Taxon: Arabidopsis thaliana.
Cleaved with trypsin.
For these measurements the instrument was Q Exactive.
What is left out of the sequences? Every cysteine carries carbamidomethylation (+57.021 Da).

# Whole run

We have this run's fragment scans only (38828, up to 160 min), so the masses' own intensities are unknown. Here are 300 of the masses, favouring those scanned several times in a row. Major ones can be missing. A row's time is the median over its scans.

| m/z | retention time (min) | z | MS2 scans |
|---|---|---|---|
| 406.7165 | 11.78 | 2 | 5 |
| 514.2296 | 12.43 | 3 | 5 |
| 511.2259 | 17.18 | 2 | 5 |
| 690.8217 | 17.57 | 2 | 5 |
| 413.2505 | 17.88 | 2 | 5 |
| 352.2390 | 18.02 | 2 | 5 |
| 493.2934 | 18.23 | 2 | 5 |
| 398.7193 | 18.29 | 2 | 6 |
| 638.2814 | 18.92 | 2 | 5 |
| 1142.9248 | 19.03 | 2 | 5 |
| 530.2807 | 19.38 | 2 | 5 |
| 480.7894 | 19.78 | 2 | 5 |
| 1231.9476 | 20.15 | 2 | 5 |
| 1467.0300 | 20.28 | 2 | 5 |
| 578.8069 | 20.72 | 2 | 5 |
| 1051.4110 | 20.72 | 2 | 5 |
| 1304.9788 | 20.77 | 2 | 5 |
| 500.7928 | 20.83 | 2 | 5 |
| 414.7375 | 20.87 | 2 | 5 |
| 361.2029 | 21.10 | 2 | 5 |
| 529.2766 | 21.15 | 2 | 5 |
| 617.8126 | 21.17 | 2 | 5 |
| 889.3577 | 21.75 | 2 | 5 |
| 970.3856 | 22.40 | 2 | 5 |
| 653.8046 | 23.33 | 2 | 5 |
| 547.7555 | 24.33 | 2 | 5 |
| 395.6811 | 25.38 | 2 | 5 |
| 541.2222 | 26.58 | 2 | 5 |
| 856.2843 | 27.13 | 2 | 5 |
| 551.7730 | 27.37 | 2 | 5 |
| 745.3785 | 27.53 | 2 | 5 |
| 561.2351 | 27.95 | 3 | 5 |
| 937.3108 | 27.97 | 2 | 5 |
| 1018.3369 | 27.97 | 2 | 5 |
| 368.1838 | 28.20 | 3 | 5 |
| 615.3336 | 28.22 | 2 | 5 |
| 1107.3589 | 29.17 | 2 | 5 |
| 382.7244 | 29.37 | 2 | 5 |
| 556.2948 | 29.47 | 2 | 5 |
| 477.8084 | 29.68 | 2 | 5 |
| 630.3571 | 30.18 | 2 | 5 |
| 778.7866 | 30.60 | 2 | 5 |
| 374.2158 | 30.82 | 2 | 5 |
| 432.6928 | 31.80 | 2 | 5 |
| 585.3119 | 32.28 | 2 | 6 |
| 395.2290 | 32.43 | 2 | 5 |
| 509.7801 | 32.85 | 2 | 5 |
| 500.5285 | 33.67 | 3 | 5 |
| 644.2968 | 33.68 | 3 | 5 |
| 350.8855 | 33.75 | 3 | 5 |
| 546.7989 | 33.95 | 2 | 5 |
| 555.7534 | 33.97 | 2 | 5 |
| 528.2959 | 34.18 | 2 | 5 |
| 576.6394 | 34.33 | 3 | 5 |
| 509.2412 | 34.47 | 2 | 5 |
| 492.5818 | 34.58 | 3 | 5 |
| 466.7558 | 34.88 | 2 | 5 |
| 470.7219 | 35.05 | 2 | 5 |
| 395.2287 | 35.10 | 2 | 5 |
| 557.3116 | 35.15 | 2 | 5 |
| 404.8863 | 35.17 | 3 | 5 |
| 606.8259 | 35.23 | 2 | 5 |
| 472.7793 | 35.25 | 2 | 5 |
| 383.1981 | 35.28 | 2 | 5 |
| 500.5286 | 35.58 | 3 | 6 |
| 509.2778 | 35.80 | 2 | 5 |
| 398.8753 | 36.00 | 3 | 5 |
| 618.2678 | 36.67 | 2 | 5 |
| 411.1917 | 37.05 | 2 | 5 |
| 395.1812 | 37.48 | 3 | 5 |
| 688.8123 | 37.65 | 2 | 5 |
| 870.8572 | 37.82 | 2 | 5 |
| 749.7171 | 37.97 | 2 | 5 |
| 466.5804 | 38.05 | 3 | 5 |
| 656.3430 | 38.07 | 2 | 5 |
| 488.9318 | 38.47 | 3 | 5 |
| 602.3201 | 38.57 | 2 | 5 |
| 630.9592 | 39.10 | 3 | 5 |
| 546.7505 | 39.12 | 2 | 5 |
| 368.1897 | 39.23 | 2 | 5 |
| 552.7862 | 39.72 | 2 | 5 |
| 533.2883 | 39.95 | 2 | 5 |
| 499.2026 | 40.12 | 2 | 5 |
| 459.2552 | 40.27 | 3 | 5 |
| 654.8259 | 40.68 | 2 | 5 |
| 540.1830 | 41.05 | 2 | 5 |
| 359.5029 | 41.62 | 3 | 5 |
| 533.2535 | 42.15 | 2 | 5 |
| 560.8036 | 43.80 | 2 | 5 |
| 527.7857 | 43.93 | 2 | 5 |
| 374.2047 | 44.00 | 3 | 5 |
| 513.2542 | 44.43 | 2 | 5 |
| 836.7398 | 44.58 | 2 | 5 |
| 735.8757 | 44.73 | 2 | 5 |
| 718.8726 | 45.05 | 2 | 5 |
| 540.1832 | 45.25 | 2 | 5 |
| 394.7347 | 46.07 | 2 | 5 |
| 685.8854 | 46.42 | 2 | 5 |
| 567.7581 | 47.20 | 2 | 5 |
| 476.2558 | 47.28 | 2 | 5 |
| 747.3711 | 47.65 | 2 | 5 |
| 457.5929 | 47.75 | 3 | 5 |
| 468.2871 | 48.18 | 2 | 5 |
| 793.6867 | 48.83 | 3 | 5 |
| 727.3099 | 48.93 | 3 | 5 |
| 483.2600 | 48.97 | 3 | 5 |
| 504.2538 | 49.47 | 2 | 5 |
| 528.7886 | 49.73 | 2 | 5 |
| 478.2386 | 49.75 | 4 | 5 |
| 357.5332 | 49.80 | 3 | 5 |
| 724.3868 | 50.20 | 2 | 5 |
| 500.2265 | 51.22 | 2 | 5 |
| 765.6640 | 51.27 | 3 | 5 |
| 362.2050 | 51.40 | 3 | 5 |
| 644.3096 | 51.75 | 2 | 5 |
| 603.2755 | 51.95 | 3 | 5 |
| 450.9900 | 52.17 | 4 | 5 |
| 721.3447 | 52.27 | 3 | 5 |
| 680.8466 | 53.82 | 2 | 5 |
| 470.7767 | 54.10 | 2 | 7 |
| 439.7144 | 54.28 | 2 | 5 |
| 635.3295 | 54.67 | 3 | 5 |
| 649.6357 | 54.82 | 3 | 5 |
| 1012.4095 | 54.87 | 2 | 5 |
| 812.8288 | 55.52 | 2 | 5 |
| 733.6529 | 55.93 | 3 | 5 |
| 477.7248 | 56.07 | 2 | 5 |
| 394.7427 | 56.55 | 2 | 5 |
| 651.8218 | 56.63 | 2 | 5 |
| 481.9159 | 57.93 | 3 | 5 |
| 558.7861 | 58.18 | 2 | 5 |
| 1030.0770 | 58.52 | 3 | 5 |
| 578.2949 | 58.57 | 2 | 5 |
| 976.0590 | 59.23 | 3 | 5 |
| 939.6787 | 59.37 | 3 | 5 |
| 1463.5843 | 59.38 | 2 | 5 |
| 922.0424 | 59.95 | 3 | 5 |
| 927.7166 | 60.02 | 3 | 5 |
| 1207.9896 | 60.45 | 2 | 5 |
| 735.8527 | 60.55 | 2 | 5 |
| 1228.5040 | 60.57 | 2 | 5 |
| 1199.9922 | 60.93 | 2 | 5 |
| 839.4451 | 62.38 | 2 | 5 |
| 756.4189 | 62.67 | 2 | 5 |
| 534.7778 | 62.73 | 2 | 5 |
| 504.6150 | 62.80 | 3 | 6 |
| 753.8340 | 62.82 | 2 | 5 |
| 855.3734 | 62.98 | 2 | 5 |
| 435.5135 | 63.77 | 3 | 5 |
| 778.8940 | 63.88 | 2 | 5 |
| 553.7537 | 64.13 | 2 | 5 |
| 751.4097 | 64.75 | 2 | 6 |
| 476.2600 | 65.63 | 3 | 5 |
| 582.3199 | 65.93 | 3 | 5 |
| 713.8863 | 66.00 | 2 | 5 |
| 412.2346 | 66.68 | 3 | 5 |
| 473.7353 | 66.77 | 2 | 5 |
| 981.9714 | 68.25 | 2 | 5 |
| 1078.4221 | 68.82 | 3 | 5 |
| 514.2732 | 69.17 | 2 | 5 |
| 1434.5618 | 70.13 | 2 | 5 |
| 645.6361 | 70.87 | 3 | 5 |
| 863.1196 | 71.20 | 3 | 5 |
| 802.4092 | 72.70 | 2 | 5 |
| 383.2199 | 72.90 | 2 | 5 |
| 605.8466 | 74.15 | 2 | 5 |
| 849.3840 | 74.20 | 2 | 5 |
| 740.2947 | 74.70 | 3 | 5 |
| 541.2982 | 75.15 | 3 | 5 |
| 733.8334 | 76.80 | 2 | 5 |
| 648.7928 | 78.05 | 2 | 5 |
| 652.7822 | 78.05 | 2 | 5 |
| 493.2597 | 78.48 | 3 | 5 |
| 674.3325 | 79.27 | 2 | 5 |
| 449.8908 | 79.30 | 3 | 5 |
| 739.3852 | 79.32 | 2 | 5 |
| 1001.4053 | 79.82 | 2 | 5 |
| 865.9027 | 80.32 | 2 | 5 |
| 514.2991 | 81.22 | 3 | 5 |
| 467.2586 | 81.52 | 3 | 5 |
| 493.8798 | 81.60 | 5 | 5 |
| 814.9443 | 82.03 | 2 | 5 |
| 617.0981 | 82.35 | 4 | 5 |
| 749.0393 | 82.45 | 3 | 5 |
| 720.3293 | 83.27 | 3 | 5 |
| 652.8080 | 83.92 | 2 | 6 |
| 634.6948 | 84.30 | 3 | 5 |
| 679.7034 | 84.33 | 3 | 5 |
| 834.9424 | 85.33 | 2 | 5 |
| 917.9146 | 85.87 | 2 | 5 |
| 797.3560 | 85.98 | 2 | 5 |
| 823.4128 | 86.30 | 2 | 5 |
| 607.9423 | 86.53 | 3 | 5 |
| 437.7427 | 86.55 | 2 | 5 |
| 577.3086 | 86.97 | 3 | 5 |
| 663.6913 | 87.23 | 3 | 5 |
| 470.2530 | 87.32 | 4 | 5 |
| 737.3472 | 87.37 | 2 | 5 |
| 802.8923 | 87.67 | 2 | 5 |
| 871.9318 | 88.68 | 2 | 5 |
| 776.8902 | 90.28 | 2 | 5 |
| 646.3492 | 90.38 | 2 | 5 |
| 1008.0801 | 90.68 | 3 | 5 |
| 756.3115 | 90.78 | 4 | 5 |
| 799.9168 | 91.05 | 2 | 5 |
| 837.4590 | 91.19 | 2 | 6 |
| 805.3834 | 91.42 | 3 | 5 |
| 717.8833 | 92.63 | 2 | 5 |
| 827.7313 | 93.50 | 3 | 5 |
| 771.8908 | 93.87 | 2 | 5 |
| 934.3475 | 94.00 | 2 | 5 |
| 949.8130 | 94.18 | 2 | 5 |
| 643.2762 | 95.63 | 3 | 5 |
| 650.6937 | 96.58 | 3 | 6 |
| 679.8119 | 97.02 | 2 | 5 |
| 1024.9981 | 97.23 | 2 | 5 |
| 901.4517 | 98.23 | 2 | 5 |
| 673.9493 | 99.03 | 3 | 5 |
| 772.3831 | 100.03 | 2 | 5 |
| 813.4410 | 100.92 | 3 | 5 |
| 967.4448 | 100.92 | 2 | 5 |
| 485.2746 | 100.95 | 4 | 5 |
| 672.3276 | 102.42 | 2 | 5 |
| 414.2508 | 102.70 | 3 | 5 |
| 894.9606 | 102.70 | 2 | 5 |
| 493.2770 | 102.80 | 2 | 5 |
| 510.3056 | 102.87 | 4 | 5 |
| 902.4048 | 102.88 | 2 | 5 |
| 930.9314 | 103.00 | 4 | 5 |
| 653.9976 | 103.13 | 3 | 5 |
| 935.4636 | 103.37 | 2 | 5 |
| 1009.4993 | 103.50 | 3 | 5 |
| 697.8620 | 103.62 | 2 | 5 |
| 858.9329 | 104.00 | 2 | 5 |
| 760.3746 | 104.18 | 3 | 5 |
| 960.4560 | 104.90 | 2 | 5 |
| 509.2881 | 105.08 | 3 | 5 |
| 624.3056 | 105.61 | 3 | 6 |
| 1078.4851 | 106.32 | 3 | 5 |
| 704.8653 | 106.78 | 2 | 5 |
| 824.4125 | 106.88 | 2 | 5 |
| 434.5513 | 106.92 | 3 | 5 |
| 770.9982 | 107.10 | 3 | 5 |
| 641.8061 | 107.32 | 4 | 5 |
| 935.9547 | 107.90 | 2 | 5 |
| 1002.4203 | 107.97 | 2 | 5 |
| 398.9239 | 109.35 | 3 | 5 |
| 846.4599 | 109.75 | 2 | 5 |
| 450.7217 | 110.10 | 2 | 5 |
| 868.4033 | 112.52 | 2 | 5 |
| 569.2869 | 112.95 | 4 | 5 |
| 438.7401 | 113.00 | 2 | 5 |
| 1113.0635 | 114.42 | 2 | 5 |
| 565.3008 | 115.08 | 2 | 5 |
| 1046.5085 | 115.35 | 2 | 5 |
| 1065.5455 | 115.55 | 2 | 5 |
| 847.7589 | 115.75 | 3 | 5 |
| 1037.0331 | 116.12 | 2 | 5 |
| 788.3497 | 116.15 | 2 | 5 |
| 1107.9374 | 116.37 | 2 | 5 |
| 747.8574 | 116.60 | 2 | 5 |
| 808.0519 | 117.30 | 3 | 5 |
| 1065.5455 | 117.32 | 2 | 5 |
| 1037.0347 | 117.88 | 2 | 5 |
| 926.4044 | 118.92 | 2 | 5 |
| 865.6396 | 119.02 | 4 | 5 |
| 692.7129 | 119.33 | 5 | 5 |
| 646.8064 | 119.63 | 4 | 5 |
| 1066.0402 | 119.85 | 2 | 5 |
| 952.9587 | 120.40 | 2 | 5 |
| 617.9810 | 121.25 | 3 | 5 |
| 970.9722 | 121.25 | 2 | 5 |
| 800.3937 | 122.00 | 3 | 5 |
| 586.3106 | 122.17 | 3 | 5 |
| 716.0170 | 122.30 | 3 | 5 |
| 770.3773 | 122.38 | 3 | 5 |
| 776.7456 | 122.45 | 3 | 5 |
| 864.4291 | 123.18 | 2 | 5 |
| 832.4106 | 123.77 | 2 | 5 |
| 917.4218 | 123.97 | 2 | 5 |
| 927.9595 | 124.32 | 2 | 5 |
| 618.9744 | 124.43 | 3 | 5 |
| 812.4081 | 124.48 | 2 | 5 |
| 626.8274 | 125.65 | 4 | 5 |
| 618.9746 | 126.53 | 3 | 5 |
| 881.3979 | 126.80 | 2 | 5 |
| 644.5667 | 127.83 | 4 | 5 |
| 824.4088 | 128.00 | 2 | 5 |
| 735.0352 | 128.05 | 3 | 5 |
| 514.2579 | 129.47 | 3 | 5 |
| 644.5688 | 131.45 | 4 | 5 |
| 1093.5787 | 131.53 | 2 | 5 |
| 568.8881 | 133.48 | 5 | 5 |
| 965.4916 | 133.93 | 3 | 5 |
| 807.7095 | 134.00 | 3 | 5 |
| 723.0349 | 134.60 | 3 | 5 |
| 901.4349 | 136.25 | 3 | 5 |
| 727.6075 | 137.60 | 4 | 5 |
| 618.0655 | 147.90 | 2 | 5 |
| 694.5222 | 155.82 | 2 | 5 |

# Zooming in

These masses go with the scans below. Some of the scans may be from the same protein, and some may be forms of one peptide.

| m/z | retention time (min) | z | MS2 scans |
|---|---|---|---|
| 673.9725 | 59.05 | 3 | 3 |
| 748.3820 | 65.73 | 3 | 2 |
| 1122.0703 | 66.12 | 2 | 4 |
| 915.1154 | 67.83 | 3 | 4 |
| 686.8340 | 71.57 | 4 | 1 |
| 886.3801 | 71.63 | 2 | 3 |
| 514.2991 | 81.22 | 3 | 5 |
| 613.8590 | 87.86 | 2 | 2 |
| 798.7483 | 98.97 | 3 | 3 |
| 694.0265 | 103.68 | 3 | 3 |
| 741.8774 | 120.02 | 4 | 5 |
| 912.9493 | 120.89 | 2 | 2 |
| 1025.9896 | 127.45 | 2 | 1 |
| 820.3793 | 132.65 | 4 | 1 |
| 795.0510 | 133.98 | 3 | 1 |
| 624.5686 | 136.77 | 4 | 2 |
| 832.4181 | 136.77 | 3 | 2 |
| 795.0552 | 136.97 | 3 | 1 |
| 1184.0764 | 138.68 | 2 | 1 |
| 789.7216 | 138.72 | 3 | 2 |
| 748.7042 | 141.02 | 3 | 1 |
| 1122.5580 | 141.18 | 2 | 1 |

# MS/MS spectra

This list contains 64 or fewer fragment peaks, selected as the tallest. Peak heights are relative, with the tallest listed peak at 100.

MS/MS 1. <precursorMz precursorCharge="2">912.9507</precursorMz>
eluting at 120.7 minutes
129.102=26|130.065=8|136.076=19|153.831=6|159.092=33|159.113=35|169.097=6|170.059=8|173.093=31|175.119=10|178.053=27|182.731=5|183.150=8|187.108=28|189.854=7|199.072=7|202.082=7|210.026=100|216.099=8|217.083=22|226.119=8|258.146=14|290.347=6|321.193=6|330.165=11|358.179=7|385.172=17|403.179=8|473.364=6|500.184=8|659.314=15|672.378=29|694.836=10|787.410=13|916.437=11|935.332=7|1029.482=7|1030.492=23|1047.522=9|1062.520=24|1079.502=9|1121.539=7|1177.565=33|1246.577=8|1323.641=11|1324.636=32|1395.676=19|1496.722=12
Best match: SGIATAFFNEN(+0.98)NAQLAR - 95%
Protein: DEAD-box ATP-dependent RNA helicase 11 (RH11, Q8LA13)
Peak assignments: y1 175.119, b3 258.146, y6 672.378, y7 787.410, y8 916.437, y9 1030.492, y10 1177.565, y11 1324.636, y12 1395.676, y13 1496.722

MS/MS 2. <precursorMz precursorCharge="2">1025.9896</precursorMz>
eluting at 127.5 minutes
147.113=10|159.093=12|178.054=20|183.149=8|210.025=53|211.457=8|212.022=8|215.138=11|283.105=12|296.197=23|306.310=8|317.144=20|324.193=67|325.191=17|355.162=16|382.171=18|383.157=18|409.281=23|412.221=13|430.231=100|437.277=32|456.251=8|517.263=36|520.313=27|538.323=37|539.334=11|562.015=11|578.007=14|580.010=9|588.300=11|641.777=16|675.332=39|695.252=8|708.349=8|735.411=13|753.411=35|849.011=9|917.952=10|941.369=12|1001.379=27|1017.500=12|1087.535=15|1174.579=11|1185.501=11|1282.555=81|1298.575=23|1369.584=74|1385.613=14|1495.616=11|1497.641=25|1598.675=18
Best match: none found

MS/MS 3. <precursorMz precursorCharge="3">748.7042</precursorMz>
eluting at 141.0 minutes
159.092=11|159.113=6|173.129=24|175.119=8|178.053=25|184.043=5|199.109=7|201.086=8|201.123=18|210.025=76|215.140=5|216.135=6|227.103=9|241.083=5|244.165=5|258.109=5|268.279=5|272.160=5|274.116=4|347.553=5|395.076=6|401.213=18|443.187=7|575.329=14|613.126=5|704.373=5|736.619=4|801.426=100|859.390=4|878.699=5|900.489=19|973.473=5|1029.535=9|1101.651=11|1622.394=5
Best match: SLAELMQEANQEVPEWLTR - 99%
Protein: DEAD-box ATP-dependent RNA helicase 11 (RH11, Q8LA13)
Peak assignments: immonium W 159.092, a2 173.129, y1 175.119, internal-PE-CO 199.109, internal-AE 201.086, b2 201.123, internal-LT 215.140, internal-PE 227.103, a3 244.165, internal-QE 258.109, b3 272.160, y6++ 401.213, internal-QEAN 443.187, y4 575.329, y5 704.373, y6 801.426, y7 900.489, b9 973.473, y8 1029.535

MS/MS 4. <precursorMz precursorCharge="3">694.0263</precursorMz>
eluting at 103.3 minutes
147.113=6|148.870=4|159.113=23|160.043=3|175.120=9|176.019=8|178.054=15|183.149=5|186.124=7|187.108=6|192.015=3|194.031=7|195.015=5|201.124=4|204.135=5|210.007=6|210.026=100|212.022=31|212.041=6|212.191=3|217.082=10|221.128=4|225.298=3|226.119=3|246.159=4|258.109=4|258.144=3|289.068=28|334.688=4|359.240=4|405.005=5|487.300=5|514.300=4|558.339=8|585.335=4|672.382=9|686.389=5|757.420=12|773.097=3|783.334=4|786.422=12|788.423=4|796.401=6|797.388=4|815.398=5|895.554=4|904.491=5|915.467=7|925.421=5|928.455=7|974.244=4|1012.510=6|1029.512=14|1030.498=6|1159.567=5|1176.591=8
Best match: AGKSGIATAFFNENNAQLAR - 99%
Protein: DEAD-box ATP-dependent RNA helicase 11 (RH11, Q8LA13)
Peak assignments: y1 175.120, y2 246.159, internal-SGI 258.144, b8-H2O++ 334.688, y3 359.240, y4 487.300, b6 514.300, y5 558.339, b7 585.335, y6 672.382, b8 686.389, b9 757.420, y7 786.422, b16++ 797.388, b10 904.491, y8 915.467, y9 1029.512, y10-NH3 1159.567, y10 1176.591

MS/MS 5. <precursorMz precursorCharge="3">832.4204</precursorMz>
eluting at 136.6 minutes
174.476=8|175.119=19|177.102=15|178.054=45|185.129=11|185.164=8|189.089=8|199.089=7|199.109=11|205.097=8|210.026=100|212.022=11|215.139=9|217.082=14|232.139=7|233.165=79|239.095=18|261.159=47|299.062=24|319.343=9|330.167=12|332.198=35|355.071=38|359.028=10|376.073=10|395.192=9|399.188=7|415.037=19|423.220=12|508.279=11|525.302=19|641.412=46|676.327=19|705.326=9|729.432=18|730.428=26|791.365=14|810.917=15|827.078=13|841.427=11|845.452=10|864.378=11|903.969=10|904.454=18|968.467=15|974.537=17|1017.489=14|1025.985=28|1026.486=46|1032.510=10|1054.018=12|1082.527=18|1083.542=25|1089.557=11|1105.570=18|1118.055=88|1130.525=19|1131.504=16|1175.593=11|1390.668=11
Best match: FLALDEADRMLDMGFEPQIRK - 90%
Protein: DEAD-box ATP-dependent RNA helicase 11 (RH11, Q8LA13) (or a close relative)
Peak assignments: a2 233.165, b2 261.159, b3 332.198, y5 641.412, y13++ 810.917, y15++ 903.969, y16++ 968.467, y8 974.537, y17-NH3++ 1017.489, y17++ 1025.985, y17++ M+1 1026.486, y18++ 1082.527, y9 1105.570, y19++ 1118.055, b12 1390.668

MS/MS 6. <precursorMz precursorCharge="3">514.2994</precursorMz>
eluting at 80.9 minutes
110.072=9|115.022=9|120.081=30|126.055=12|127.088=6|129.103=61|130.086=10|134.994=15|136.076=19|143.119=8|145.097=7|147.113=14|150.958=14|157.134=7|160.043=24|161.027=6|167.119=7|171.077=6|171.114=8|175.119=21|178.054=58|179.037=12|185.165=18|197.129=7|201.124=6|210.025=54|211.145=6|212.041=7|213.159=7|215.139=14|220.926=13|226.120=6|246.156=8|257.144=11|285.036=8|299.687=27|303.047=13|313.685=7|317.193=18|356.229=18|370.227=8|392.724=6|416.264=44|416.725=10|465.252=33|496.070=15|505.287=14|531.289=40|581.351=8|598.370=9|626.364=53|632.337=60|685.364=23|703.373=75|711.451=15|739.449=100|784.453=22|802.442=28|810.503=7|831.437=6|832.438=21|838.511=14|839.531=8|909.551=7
Best match: TGRTPILVATDVAAR - 99%
Protein: DEAD-box ATP-dependent RNA helicase 11 (RH11, Q8LA13) (or a close relative)
Peak assignments: internal-VA-CO 143.119, internal-VA 171.114, y1 175.119, internal-LV-CO 185.165, internal-PI 211.145, internal-LV 213.159, y2 246.156, b5++ 257.144, b6++ 313.685, y3 317.193, b7++ 370.227, y8-H2O++ 392.724, y4 416.264, y5 531.289, a6 598.370, b6 626.364, y6 632.337, y7-H2O 685.364, y7 703.373, a7 711.451, b7 739.449, y8 802.442, b8 838.511, b9 909.551

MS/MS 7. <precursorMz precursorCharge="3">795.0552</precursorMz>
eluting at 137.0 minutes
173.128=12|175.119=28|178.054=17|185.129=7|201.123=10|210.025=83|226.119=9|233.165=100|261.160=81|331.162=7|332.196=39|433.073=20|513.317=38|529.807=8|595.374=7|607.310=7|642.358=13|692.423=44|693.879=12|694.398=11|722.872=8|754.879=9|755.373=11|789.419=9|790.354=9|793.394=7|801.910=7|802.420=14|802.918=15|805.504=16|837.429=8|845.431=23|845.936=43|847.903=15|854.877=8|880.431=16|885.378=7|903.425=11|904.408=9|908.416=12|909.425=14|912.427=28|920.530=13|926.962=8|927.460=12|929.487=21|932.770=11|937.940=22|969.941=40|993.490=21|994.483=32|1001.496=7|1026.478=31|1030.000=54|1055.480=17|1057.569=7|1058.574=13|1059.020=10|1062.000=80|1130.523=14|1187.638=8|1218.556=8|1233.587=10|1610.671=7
Relative to scan 5, this peptide measures about 112.10 Da lighter. Shared peaks include that scan's b2 and b3. Shifted by that mass, divided by the ion's charge: scan 5's y9 to 993.490 (y8 here), y13++ to 754.879 (y12++ here), y15++ to 847.903 (y14++ here), y16++ to 912.427 (y15++ here), y17++ to 969.941 (y16++ here).
Best match: FLALDEADRMLDM(+15.99)GFEPQIR - 98%
Protein: DEAD-box ATP-dependent RNA helicase 11 (RH11, Q8LA13) (or a close relative)
Peak assignments: y1 175.119, internal-LA 185.129, internal-PQ 226.119, a2 233.165, b2 261.160, b3 332.196, y4 513.317, y5 642.358, y12-CH4SO++ 722.872, y12++ 754.879, y6 789.419, y14++ 847.903, y15-CH4SO++ 880.431, y15-H2O++ 903.425, y15++ 912.427, y8-CH4SO 929.487, y16-CH4SO++ 937.940, y16++ 969.941, y8 993.490, y17-CH4SO++ 994.483, y17++ 1026.478, y18-CH4SO++ 1030.000, y18++ 1062.000

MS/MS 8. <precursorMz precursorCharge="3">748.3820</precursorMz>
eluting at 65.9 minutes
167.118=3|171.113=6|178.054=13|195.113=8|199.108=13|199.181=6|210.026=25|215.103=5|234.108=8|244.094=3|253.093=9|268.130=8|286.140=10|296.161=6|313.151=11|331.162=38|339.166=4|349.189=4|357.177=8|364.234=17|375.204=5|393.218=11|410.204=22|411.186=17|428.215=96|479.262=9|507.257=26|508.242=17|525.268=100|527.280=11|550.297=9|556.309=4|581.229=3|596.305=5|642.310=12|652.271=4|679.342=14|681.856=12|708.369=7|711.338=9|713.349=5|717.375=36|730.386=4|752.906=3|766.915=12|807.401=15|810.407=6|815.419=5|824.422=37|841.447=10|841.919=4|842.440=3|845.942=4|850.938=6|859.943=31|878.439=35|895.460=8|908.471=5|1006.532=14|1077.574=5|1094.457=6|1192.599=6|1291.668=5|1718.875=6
Best match: LIHDAEQAKPSTAAVDAPPPTN - 99%
Protein: Uncharacterized protein At5g62750 (At5g62750, Q84W15)
Peak assignments: internal-PP-CO 167.118, internal-AV 171.113, internal-PP 195.113, internal-PT 199.108, a2 199.181, internal-VD 215.103, y2 234.108, internal-HD 253.093, internal-PST-H2O 268.130, internal-PST 286.140, internal-PPT 296.161, y3-H2O 313.151, y3 331.162, internal-PSTA 357.177, b3 364.234, y4-H2O 410.204, y4-NH3 411.186, y4 428.215, b4 479.262, y5-H2O 507.257, y5-NH3 508.242, y5 525.268, internal-PSTAAV 527.280, b5 550.297, y6 596.305, b6 679.342, b13++ 681.856, b14-H2O++ 708.369, y7 711.338, b14++ 717.375, b15++ 766.915, b7 807.401, y8 810.407, b16-H2O++ 815.419, b16++ 824.422, b17-H2O++ 850.938, b17++ 859.943, b8 878.439, b18++ 908.471, b9 1006.532, b12 1291.668, b17 1718.875

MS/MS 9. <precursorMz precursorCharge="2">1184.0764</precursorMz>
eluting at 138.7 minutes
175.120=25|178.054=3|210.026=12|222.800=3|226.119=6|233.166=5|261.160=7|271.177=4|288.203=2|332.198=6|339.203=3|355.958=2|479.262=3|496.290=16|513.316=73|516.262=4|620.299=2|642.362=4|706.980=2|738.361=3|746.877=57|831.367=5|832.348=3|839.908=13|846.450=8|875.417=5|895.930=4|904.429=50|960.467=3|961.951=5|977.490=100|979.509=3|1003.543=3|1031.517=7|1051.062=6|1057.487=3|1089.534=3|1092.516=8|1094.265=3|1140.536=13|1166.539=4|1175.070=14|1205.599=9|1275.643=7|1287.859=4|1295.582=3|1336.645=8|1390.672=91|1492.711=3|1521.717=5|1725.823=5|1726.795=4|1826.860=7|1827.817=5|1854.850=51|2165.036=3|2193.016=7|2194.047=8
Compared with scan 7, this peptide measures about 16.01 Da lighter. Recurring here: scan 7's b2, b3, y1, y4 and y5. Shifted by that mass, divided by the ion's charge: scan 7's y8 to 977.490, y12++ to 746.877, y14++ to 839.908, y15++ to 904.429, y16++ to 961.951.
Best match: FLALDEADRMLDMGFEPQIR - 99%
Protein: DEAD-box ATP-dependent RNA helicase 11 (RH11, Q8LA13) (or a close relative)
Peak assignments: y1 175.120, internal-PQ 226.119, a2 233.166, b2 261.160, y2-NH3 271.177, y2 288.203, b3 332.198, internal-PQI 339.203, y4-NH3 496.290, y4 513.316, internal-DRML 516.262, y5 642.362, y12-NH3++ 738.361, y12++ 746.877, y14++ 839.908, y7 846.450, b8 875.417, y15++ 904.429, y8-NH3 960.467, y16++ 961.951, y8 977.490, b9 1031.517, y9 1092.516, precursor-H2O++ 1175.070, y10 1205.599, b11 1275.643, y11 1336.645, b12 1390.672, b13 1521.717, a16 1826.860, b16 1854.850

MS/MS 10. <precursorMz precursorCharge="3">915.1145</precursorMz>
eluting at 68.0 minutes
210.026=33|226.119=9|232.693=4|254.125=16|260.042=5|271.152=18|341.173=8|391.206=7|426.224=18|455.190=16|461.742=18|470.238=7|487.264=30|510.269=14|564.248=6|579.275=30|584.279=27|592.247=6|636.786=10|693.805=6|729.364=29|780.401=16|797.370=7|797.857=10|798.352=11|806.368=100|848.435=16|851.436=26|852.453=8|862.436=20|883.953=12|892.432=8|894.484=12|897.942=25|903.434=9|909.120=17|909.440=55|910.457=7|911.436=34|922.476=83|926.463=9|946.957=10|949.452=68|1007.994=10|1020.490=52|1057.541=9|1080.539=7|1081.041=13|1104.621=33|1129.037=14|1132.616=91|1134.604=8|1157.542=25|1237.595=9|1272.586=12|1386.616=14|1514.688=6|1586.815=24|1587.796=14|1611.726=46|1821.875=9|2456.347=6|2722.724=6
Best match: NRPSEPVAAPLPQNDHAGYGGQPAGSR - 99%
Protein: DEAD-box ATP-dependent RNA helicase 11 (RH11, Q8LA13)
Peak assignments: internal-PQ 226.119, b2-NH3 254.125, b2 271.152, b6++ 341.173, b8++ 426.224, internal-PQND 455.190, b9++ 461.742, y5-NH3 470.238, y5 487.264, b10++ 510.269, y12++ 579.275, b5 584.279, internal-PQNDH 592.247, y13++ 636.786, y14++ 693.805, y8 729.364, b7 780.401, y16-H2O++ 797.370, y16-NH3++ 797.857, y16-NH3++ M+1 798.352, y16++ 806.368, b8 851.436, b16++ 862.436, y9 892.432, a9 894.484, b17++ 897.942, precursor-H2O+++ 909.120, precursor-NH3+++ 909.440, y18++ 911.436, b9 922.476, b18++ 926.463, y19++ 946.957, y10 949.452, b19++ 1007.994, y11 1020.490, y22++ 1080.539, y22++ M+1 1081.041, a11 1104.621, b22++ 1129.037, b11 1132.616, y12 1157.542, y13 1272.586, y14 1386.616, y15 1514.688, b15 1586.815, y16 1611.726, y18 1821.875

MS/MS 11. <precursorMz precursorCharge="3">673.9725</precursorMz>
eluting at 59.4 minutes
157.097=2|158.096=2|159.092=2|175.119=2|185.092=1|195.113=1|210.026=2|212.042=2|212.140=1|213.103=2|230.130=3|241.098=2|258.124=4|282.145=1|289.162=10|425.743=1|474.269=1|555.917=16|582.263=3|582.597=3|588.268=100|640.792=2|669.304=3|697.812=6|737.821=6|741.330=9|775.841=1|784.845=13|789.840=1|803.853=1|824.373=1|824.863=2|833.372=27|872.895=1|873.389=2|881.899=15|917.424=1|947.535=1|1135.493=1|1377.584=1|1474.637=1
Best match: WAPPSSGGGGASGGGYRNDGGR - 90%
Protein: DEAD-box ATP-dependent RNA helicase 11 (RH11, Q8LA13)
Peak assignments: internal-PS-CO 157.097, immonium W 159.092, y1 175.119, internal-PS 185.092, internal-PP 195.113, a2 230.130, b2 258.124, internal-PPS 282.145, y3 289.162, y19+++ 555.917, y20+++ 588.268, y14++ 640.792, y15++ 669.304, y16++ 697.812, y17++ 741.330, y18-H2O++ 775.841, y18++ 784.845, y19-H2O++ 824.373, y19-NH3++ 824.863, y19++ 833.372, y20-H2O++ 872.895, y20-NH3++ 873.389, y20++ 881.899, y21++ 917.424, y16-NH3 1377.584

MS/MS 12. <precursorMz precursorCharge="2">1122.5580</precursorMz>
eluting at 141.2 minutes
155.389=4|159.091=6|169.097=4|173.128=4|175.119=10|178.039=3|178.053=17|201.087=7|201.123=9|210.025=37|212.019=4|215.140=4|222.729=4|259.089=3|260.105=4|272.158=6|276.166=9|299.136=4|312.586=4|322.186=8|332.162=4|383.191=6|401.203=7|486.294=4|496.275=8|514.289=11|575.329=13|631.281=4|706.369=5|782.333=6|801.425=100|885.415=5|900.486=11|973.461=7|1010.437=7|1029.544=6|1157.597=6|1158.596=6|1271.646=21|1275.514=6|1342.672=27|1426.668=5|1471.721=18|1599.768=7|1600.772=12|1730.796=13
Same neutral mass as scan 3, at another charge and at about the same time. Shared peaks include that scan's b2, b3, b9, y1, y4, y6, y7 and y8.
Best match: SLAELMQEANQEVPEWLTR - 90%
Protein: DEAD-box ATP-dependent RNA helicase 11 (RH11, Q8LA13)
Peak assignments: immonium W 159.091, a2 173.128, y1 175.119, internal-AE 201.087, b2 201.123, internal-LT 215.140, internal-MQ 260.105, b3 272.158, y2 276.166, b4-H2O 383.191, b4 401.203, a5 486.294, b5-H2O 496.275, b5 514.289, y4 575.329, y6 801.425, b8-NH3 885.415, y7 900.486, b9 973.461, y8 1029.544, y9 1157.597, y9 M+1 1158.596, y10 1271.646, y11 1342.672, b13-NH3 1426.668, y12 1471.721, y13 1599.768, y13 M+1 1600.772, y14 1730.796

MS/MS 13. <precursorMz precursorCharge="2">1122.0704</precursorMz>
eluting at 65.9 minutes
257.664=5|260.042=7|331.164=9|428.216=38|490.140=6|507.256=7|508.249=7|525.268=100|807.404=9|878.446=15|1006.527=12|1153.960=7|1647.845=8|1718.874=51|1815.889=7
Same neutral mass as scan 8, at another charge and at about the same time. The peaks in common include scan 8's b7, b8, b9, b17, y3, y4 and y5.
Best match: LIHDAEQAKPSTAAVDAPPPTN - 90%
Protein: Uncharacterized protein At5g62750 (At5g62750, Q84W15)
Peak assignments: y3 331.164, y4 428.216, y5-H2O 507.256, y5-NH3 508.249, y5 525.268, b7 807.404, b8 878.446, b9 1006.527, b16 1647.845, b17 1718.874

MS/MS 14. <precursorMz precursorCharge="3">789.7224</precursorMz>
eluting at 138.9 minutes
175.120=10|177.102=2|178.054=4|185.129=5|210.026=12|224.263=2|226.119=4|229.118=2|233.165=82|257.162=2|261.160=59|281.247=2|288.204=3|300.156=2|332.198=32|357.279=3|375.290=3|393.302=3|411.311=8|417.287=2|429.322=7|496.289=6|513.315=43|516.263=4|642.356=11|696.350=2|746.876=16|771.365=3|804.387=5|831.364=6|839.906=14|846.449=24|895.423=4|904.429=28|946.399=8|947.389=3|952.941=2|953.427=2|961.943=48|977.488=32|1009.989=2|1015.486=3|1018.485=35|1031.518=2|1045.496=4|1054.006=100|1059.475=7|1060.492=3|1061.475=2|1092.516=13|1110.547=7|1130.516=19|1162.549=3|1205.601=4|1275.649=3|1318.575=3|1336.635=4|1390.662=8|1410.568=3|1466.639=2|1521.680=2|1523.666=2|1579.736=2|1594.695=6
The same neutral mass as scan 9, at another charge and at about the same time. Shared peaks include that scan's y8, y9, y10, y11, y12++, y14++, y15++ and y16++.
Best match: FLALDEADRMLDMGFEPQIR - 99%
Protein: DEAD-box ATP-dependent RNA helicase 11 (RH11, Q8LA13) (or a close relative)
Peak assignments: y1 175.120, internal-LA 185.129, internal-PQ 226.119, internal-LD 229.118, a2 233.165, y4++ 257.162, b2 261.160, y2 288.204, internal-ALD 300.156, b3 332.198, y4-NH3 496.289, y4 513.315, b9++ 516.263, y5 642.356, y12++ 746.876, y13++ 804.387, y14++ 839.906, y7 846.449, y15-H2O++ 895.423, y15++ 904.429, y16-H2O++ 952.941, y16-NH3++ 953.427, y16++ 961.943, y8 977.488, y17++ 1018.485, b9 1031.518, y18-NH3++ 1045.496, y18++ 1054.006, y9 1092.516, y19++ 1110.547, b10 1162.549, y10 1205.601, b11 1275.649, y11 1336.635, b12 1390.662

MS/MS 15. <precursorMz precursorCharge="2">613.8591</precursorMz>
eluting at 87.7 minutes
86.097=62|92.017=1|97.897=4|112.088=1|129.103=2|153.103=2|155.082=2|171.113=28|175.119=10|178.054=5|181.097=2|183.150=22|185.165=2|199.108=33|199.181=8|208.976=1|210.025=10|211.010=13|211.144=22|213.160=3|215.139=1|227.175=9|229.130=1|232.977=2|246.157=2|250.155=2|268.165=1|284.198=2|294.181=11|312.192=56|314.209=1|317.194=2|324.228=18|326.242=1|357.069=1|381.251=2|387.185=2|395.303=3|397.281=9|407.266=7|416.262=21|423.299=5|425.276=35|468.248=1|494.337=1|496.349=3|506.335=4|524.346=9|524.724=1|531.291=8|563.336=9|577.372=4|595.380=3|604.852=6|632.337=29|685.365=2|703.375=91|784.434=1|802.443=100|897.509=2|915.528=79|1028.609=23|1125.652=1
Relative to scan 6, this peptide measures about 314.17 Da lighter. Shared peaks include scan 6's y1, y2, y3, y4, y5, y6, y7 and y8. Shifted by that mass: scan 6's b6 to 312.192 (b3 here), b7 to 425.276 (b4 here), b8 to 524.346 (b5 here), b9 to 595.380 (b6 here).
Best match: TPILVATDVAAR - 99%
Protein: DEAD-box ATP-dependent RNA helicase 11 (RH11, Q8LA13) (or a close relative)
Peak assignments: immonium L/I 86.097, immonium R-NH3 112.088, a2 171.113, y1 175.119, b2-H2O 181.097, internal-PI-CO 183.150, internal-LV-CO 185.165, b2 199.108, internal-IL-CO 199.181, internal-PI 211.144, internal-LV 213.160, internal-IL 227.175, y2-NH3 229.130, y2 246.157, a3 284.198, b3-H2O 294.181, b3 312.192, y3 317.194, internal-PIL 324.228, internal-ILV 326.242, internal-VATD 387.185, a4 397.281, b4-H2O 407.266, y4 416.262, internal-PILV 423.299, b4 425.276, internal-PILVA 494.337, a5 496.349, b5-H2O 506.335, b5 524.346, y5 531.291, y11++ 563.336, b6-H2O 577.372, b6 595.380, precursor-H2O++ 604.852, y6 632.337, y7-H2O 685.365, y7 703.375, y8-H2O 784.434, y8 802.443, y9-H2O 897.509, y9 915.528, y10 1028.609

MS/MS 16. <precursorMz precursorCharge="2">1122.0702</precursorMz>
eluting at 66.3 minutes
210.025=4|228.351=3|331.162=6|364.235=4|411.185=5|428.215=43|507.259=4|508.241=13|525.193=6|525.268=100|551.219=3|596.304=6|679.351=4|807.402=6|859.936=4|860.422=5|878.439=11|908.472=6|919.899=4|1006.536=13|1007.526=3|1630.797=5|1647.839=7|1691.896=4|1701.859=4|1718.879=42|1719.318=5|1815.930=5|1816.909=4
Same precursor as scan 13 and at about the same time. Recurring here: that scan's b7, b8, b9, b16, b17, y3, y4 and y5.
Best match: LIHDAEQAKPSTAAVDAPPPTN - 90%
Protein: Uncharacterized protein At5g62750 (At5g62750, Q84W15)
Peak assignments: y3 331.162, b3 364.235, y4-NH3 411.185, y4 428.215, y5-H2O 507.259, y5-NH3 508.241, y5 525.268, y6 596.304, b7 807.402, b17++ 859.936, b8-H2O 860.422, b8 878.439, b18++ 908.472, b9 1006.536, b16 1647.839, b17-NH3 1701.859, b17 1718.879, b18 1815.930

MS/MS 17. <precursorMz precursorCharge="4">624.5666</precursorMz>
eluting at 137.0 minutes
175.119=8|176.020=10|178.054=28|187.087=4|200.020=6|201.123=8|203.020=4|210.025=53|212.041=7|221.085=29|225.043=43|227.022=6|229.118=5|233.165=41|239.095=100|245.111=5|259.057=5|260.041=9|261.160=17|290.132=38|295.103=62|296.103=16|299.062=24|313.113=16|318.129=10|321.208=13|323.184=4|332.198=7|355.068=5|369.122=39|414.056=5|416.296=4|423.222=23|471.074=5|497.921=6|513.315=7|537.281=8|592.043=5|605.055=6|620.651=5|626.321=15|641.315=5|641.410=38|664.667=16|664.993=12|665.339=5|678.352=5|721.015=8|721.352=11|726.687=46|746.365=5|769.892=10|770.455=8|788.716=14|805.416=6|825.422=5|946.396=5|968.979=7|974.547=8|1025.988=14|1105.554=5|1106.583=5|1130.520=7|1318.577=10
The same neutral mass as scan 5, at another charge and at about the same time. Shared peaks include that scan's b2, b3, y5, y8 and y17++.
Best match: FLALDEADRMLDMGFEPQIRK - 90%
Protein: DEAD-box ATP-dependent RNA helicase 11 (RH11, Q8LA13) (or a close relative)
Peak assignments: a2 233.165, b2 261.160, y5++ 321.208, b3 332.198, y3 416.296, y5 641.410, y6 770.455, y8 974.547, y17++ 1025.988

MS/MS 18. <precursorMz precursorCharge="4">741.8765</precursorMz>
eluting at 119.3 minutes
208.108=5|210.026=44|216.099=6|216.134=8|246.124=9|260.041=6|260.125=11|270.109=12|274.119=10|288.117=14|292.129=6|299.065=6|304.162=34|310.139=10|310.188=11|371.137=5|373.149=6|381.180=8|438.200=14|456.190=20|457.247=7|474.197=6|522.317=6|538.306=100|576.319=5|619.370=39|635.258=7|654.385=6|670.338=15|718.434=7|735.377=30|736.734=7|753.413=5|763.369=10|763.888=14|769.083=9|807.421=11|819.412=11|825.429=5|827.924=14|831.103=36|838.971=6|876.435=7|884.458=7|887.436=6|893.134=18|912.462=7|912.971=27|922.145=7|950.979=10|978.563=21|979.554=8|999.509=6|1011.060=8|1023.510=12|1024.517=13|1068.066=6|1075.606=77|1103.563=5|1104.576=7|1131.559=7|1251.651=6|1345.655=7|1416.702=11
Best match: (+42.01)-SASWADVADSEKAVSQSKPPYVPPHLR - 99%
Protein: DEAD-box ATP-dependent RNA helicase 11 (RH11, Q8LA13)
Peak assignments: internal-SQ 216.099, internal-SK 216.134, internal-SW-CO 246.124, a3 260.125, b3-H2O 270.109, internal-SW 274.119, b3 288.117, y5++ 310.188, internal-WAD 373.149, b4-H2O 456.190, internal-PPYV 457.247, b4 474.197, y4 522.317, y9++ 538.306, y5 619.370, y6 718.434, y13++ 753.413, y21+++ 769.083, y22+++ 807.421, y23+++ 831.103, y24+++ 893.134, y25+++ 922.145, y8 978.563, y19++ 1068.066, y9 1075.606

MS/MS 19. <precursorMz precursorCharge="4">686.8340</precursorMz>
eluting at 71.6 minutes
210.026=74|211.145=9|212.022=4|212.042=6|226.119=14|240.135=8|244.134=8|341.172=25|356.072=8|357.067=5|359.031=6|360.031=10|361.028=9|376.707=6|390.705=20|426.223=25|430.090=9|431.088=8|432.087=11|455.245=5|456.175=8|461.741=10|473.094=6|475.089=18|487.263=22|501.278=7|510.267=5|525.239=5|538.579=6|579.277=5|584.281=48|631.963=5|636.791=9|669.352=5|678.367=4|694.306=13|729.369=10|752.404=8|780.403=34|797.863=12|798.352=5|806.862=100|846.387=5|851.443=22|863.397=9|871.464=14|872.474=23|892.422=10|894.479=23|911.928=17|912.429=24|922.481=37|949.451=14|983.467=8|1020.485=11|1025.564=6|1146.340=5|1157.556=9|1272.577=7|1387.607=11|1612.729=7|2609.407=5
Compared with scan 10, the neutral mass is about 0.99 Da heavier. Shared peaks include scan 10's y8, y9, y10, y11, y12, y12++, y13 and y13++. Shifted by that mass, divided by the ion's charge: that scan's y14 to 1387.607, y14++ to 694.306, y16 to 1612.729, y16++ to 806.862, y18++ to 911.928.
Best match: NRPSEPVAAPLPQN(+0.98)DHAGYGGQPAGSR - 98%
Protein: DEAD-box ATP-dependent RNA helicase 11 (RH11, Q8LA13)
Peak assignments: internal-PL 211.145, internal-PQ 226.119, internal-AAP 240.135, y5++ 244.134, b6++ 341.172, b7++ 390.705, b8++ 426.223, internal-PQN(+0.98)D 456.175, b9++ 461.741, y5 487.263, b10++ 510.267, y12++ 579.277, b5 584.281, y19+++ 631.963, y13++ 636.791, y14++ 694.306, y8 729.369, a7 752.404, b7 780.403, y16-H2O++ 797.863, y16-NH3++ 798.352, y16++ 806.862, b8 851.443, y17++ 863.397, y9 892.422, a9 894.479, y18++ 911.928, y18++ M+1 912.429, b9 922.481, y10 949.451, y11 1020.485, y12 1157.556, y13 1272.577, y14 1387.607, y16 1612.729

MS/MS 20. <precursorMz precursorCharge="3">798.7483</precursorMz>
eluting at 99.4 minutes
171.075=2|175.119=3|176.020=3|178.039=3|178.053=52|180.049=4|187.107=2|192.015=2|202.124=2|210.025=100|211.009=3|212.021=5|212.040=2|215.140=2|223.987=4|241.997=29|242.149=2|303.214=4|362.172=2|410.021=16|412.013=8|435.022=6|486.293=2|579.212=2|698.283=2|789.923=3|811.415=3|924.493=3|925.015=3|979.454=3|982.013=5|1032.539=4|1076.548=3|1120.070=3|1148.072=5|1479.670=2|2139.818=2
Best match: VGSSTDLITQRVEFVQESDKR - 90%
Protein: DEAD-box ATP-dependent RNA helicase 11 (RH11, Q8LA13)
Peak assignments: y1 175.119, y2 303.214, y13++ 811.415, y15++ 924.493, y16++ 982.013, y17++ 1032.539, y20++ 1148.072

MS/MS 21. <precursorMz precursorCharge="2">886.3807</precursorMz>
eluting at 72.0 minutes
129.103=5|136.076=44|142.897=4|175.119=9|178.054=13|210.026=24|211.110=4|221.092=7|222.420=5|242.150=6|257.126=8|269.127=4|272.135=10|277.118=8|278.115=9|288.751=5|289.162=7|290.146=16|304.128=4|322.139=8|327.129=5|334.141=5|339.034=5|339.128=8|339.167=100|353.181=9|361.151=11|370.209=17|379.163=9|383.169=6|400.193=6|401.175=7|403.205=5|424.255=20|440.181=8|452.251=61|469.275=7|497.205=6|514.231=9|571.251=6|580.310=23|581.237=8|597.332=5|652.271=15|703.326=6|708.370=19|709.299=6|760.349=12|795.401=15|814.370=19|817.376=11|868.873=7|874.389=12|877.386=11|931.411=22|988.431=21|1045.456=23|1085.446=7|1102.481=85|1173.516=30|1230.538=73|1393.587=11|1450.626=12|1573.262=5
Best match: TGYGYGAGGGGGGGGGWNNR - 99%
Protein: DEAD-box ATP-dependent RNA helicase 11 (RH11, Q8LA13)
Peak assignments: immonium Y 136.076, y1 175.119, internal-GY 221.092, y2-NH3 272.135, internal-GYG 278.115, y2 289.162, b3-H2O 304.128, b3 322.139, b4-H2O 361.151, b4 379.163, y3 403.205, b6-H2O 581.237, b7-H2O 652.271, y6 703.326, b8-H2O 709.299, y7 760.349, y8 817.376, y9 874.389, precursor-H2O++ 877.386, y10 931.411, y11 988.431, y12 1045.456, y13-NH3 1085.446, y13 1102.481, y14 1173.516, y15 1230.538, y16 1393.587, y17 1450.626

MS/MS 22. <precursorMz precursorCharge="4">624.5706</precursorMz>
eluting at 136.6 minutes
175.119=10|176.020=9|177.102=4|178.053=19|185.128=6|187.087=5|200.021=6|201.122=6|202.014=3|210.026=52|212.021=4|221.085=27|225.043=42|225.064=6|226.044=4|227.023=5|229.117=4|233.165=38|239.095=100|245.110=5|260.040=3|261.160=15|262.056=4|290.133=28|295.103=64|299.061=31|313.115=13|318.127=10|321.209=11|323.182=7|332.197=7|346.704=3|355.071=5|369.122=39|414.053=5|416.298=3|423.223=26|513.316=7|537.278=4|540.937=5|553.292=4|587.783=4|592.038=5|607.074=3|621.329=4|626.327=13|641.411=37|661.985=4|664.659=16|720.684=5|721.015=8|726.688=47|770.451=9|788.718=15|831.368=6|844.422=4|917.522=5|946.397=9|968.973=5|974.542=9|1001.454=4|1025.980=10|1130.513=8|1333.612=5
The same neutral mass as scan 5, at another charge and at about the same time. Recurring here: scan 5's b2, b3, y5, y8 and y17++.
Best match: FLALDEADRMLDMGFEPQIRK - 90%
Protein: DEAD-box ATP-dependent RNA helicase 11 (RH11, Q8LA13) (or a close relative)
Peak assignments: a2 233.165, b2 261.160, y5++ 321.209, b3 332.197, y3 416.298, y9++ 553.292, y5 641.411, y6 770.451, y7 917.522, y8 974.542, y17++ 1025.980

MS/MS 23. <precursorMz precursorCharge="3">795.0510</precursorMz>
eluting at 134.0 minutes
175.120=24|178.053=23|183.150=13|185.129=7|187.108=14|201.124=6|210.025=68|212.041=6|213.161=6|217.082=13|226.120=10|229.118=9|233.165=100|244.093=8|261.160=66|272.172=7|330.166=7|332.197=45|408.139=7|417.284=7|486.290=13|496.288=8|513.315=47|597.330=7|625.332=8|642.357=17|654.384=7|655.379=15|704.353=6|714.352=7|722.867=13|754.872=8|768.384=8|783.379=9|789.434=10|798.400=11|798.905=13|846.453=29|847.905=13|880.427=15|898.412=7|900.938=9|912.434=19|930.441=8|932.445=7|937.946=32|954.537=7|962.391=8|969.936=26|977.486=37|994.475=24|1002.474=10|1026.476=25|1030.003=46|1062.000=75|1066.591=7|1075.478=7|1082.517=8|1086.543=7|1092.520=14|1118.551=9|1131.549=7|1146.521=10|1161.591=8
The same precursor as scan 7, but 3 min earlier. A modification may sit on another residue here, which would move the fragments between the two sites. The peaks in common include that scan's y5, y6, y12++, y14++, y15++, y16++, y17++ and y18++.
Best match: FLALDEADRM(+15.99)LDMGFEPQIR - 99%
Protein: DEAD-box ATP-dependent RNA helicase 11 (RH11, Q8LA13) (or a close relative)
Peak assignments: y1 175.120, internal-LA 185.129, internal-LD-CO 201.124, internal-PQ 226.120, internal-LD 229.118, a2 233.165, b2 261.160, b3 332.197, y4-NH3 496.288, y4 513.315, y5-NH3 625.332, y5 642.357, y12++ 754.872, y6 789.434, y7 846.453, y14++ 847.905, y15-CH4SO++ 880.427, y15++ 912.434, y16-CH4SO++ 937.946, y16++ 969.936, y8 977.486, y17++ 1026.476, y18-CH4SO++ 1030.003, y18++ 1062.000, y9-NH3 1075.478, y19-CH4SO++ 1086.543, y9 1092.520, y19++ 1118.551

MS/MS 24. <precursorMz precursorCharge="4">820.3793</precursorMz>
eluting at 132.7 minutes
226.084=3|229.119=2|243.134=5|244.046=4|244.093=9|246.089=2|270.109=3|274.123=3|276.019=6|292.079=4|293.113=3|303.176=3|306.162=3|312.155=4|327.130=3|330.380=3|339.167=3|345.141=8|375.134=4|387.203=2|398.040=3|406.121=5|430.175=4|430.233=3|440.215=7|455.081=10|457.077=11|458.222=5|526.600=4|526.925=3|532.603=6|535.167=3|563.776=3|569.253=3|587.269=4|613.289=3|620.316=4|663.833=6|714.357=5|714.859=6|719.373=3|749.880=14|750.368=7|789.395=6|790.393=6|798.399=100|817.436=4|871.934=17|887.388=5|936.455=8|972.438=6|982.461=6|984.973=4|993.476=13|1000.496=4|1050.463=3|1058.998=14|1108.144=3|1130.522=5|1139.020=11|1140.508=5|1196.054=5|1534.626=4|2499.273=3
Best match: GADTLENWLCMNEFPATSIHGDRTQQER with an M+2 precursor - 99%
Protein: DEAD-box ATP-dependent RNA helicase 11 (RH11, Q8LA13)
Peak assignments: b3-H2O 226.084, internal-LE 243.134, b3 244.093, internal-LC 274.123, internal-CM 292.079, b4-H2O 327.130, b4 345.141, internal-MNE 375.134, internal-CMN 406.121, internal-ENW 430.175, a5 430.233, b5-H2O 440.215, b5 458.222, y14+++ 532.603, internal-CMNE 535.167, y9++ 563.776, b6-H2O 569.253, b6 587.269, y10++ 620.316, y11++ 663.833, y12++ 714.357, y12++ M+1 714.859, y13++ 749.880, y14-H2O++ 789.395, y14++ 798.399, y6 817.436, y15++ 871.934, b8 887.388, y16++ 936.455, y8-NH3 972.438, b9-H2O 982.461, y17-NH3++ 984.973, y17++ 993.476, y18++ 1058.998, y19++ 1139.020, b13 1534.626

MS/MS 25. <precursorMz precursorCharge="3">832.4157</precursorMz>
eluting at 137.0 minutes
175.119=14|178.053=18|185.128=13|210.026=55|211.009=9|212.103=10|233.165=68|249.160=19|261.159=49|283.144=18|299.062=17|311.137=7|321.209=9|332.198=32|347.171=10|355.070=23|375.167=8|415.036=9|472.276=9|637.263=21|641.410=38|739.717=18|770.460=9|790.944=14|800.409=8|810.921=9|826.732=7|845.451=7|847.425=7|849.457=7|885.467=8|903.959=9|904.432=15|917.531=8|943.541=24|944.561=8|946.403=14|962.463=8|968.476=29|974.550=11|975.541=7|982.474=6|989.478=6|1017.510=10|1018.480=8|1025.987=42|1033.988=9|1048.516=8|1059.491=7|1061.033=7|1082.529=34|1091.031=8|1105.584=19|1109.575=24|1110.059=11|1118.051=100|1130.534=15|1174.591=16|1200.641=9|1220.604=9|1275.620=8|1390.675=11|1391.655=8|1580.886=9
The same neutral mass as scan 17, at another charge and at about the same time. Recurring here: scan 17's b2, b3, y5, y5++, y6, y8 and y17++.
Best match: FLALDEADRMLDMGFEPQIRK - 99%
Protein: DEAD-box ATP-dependent RNA helicase 11 (RH11, Q8LA13) (or a close relative)
Peak assignments: internal-LA 185.128, a2 233.165, b2 261.159, y5++ 321.209, b3 332.198, y5 641.410, y6 770.460, y13++ 810.921, precursor-NH3+++ 826.732, y15++ 903.959, y7 917.531, y16++ 968.476, y8 974.550, y17++ 1025.987, y18++ 1082.529, y9 1105.584, y19++ 1118.051, y20++ 1174.591, y10 1220.604, b12 1390.675

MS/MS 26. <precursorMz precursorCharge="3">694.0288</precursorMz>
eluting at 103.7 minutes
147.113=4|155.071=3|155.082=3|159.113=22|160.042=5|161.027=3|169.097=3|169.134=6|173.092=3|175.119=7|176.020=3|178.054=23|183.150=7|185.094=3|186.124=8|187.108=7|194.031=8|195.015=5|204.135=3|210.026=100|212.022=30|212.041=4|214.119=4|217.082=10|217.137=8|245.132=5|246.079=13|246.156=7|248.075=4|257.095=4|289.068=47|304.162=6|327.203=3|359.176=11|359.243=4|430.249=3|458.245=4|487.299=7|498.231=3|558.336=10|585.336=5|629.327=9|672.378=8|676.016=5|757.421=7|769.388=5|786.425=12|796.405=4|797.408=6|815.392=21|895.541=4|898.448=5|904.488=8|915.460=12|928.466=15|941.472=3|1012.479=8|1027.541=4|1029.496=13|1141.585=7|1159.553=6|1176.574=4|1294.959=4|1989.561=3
The same precursor as scan 4 and at about the same time. Shared peaks include that scan's y3, y4, y5, y6, y7, y8, y9 and y10.
Best match: AGKSGIATAFFNENNAQLAR - 90%
Protein: DEAD-box ATP-dependent RNA helicase 11 (RH11, Q8LA13)
Peak assignments: y1 175.119, y2 246.156, y3 359.243, y4 487.299, y5 558.336, b7 585.336, y6 672.378, b9 757.421, y7-NH3 769.388, y7 786.425, y8-NH3 898.448, b10 904.488, y8 915.460, y9-NH3 1012.479, y9 1029.496, y10-NH3 1159.553, y10 1176.574

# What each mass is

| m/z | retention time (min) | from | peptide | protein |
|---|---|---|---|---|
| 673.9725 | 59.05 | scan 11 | WAPPSSGGGGASGGGYRNDGGR | RH11 |
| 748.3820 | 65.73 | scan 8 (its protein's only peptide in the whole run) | LIHDAEQAKPSTAAVDAPPPTN | Uncharacterized protein At5g62750 (Q84W15) (rests on one peptide) |
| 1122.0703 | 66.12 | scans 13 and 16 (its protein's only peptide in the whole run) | LIHDAEQAKPSTAAVDAPPPTN | Uncharacterized protein At5g62750 (Q84W15) (rests on one peptide) |
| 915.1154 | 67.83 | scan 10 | NRPSEPVAAPLPQNDHAGYGGQPAGSR | RH11 |
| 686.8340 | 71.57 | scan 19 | NRPSEPVAAPLPQN(+0.98)DHAGYGGQPAGSR | RH11 |
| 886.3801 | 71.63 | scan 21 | TGYGYGAGGGGGGGGGWNNR | RH11 |
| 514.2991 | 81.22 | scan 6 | TGRTPILVATDVAAR | RH11 (or a close relative) |
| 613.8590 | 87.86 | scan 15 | TPILVATDVAAR | RH11 (or a close relative) |
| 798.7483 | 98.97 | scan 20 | VGSSTDLITQRVEFVQESDKR | RH11 |
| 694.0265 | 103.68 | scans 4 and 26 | AGKSGIATAFFNENNAQLAR | RH11 |
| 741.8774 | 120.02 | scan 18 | (+42.01)-SASWADVADSEKAVSQSKPPYVPPHLR | RH11 |
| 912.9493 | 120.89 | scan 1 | SGIATAFFNEN(+0.98)NAQLAR | RH11 |
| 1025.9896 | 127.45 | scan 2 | unknown | - |
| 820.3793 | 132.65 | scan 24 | GADTLENWLCMNEFPATSIHGDRTQQER with an M+2 precursor | RH11 |
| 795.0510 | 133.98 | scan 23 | FLALDEADRM(+15.99)LDMGFEPQIR | RH11 (or a close relative) |
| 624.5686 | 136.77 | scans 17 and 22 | FLALDEADRMLDMGFEPQIRK | RH11 (or a close relative) |
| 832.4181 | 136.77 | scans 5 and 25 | FLALDEADRMLDMGFEPQIRK | RH11 (or a close relative) |
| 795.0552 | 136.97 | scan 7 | FLALDEADRMLDM(+15.99)GFEPQIR | RH11 (or a close relative) |
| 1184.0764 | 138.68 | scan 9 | FLALDEADRMLDMGFEPQIR | RH11 (or a close relative) |
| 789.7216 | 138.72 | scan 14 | FLALDEADRMLDMGFEPQIR | RH11 (or a close relative) |
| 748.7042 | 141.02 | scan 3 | SLAELMQEANQEVPEWLTR | RH11 |
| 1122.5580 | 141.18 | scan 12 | SLAELMQEANQEVPEWLTR | RH11 |

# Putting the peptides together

- Scans 1, 3, 4, 5, 6, 7, 9, 10, 11, 12, 14, 15, 17, 18, 19, 20, 21, 22, 23, 24, 25 and 26: 13 peptides of DEAD-box ATP-dependent RNA helicase 11 (RH11, Q8LA13). These scans cover residues 2-97, 306-326, 371-391, 420-447, 456-470 and 502-540 of its 612 residues. 4 of the peptides could also come from a close relative.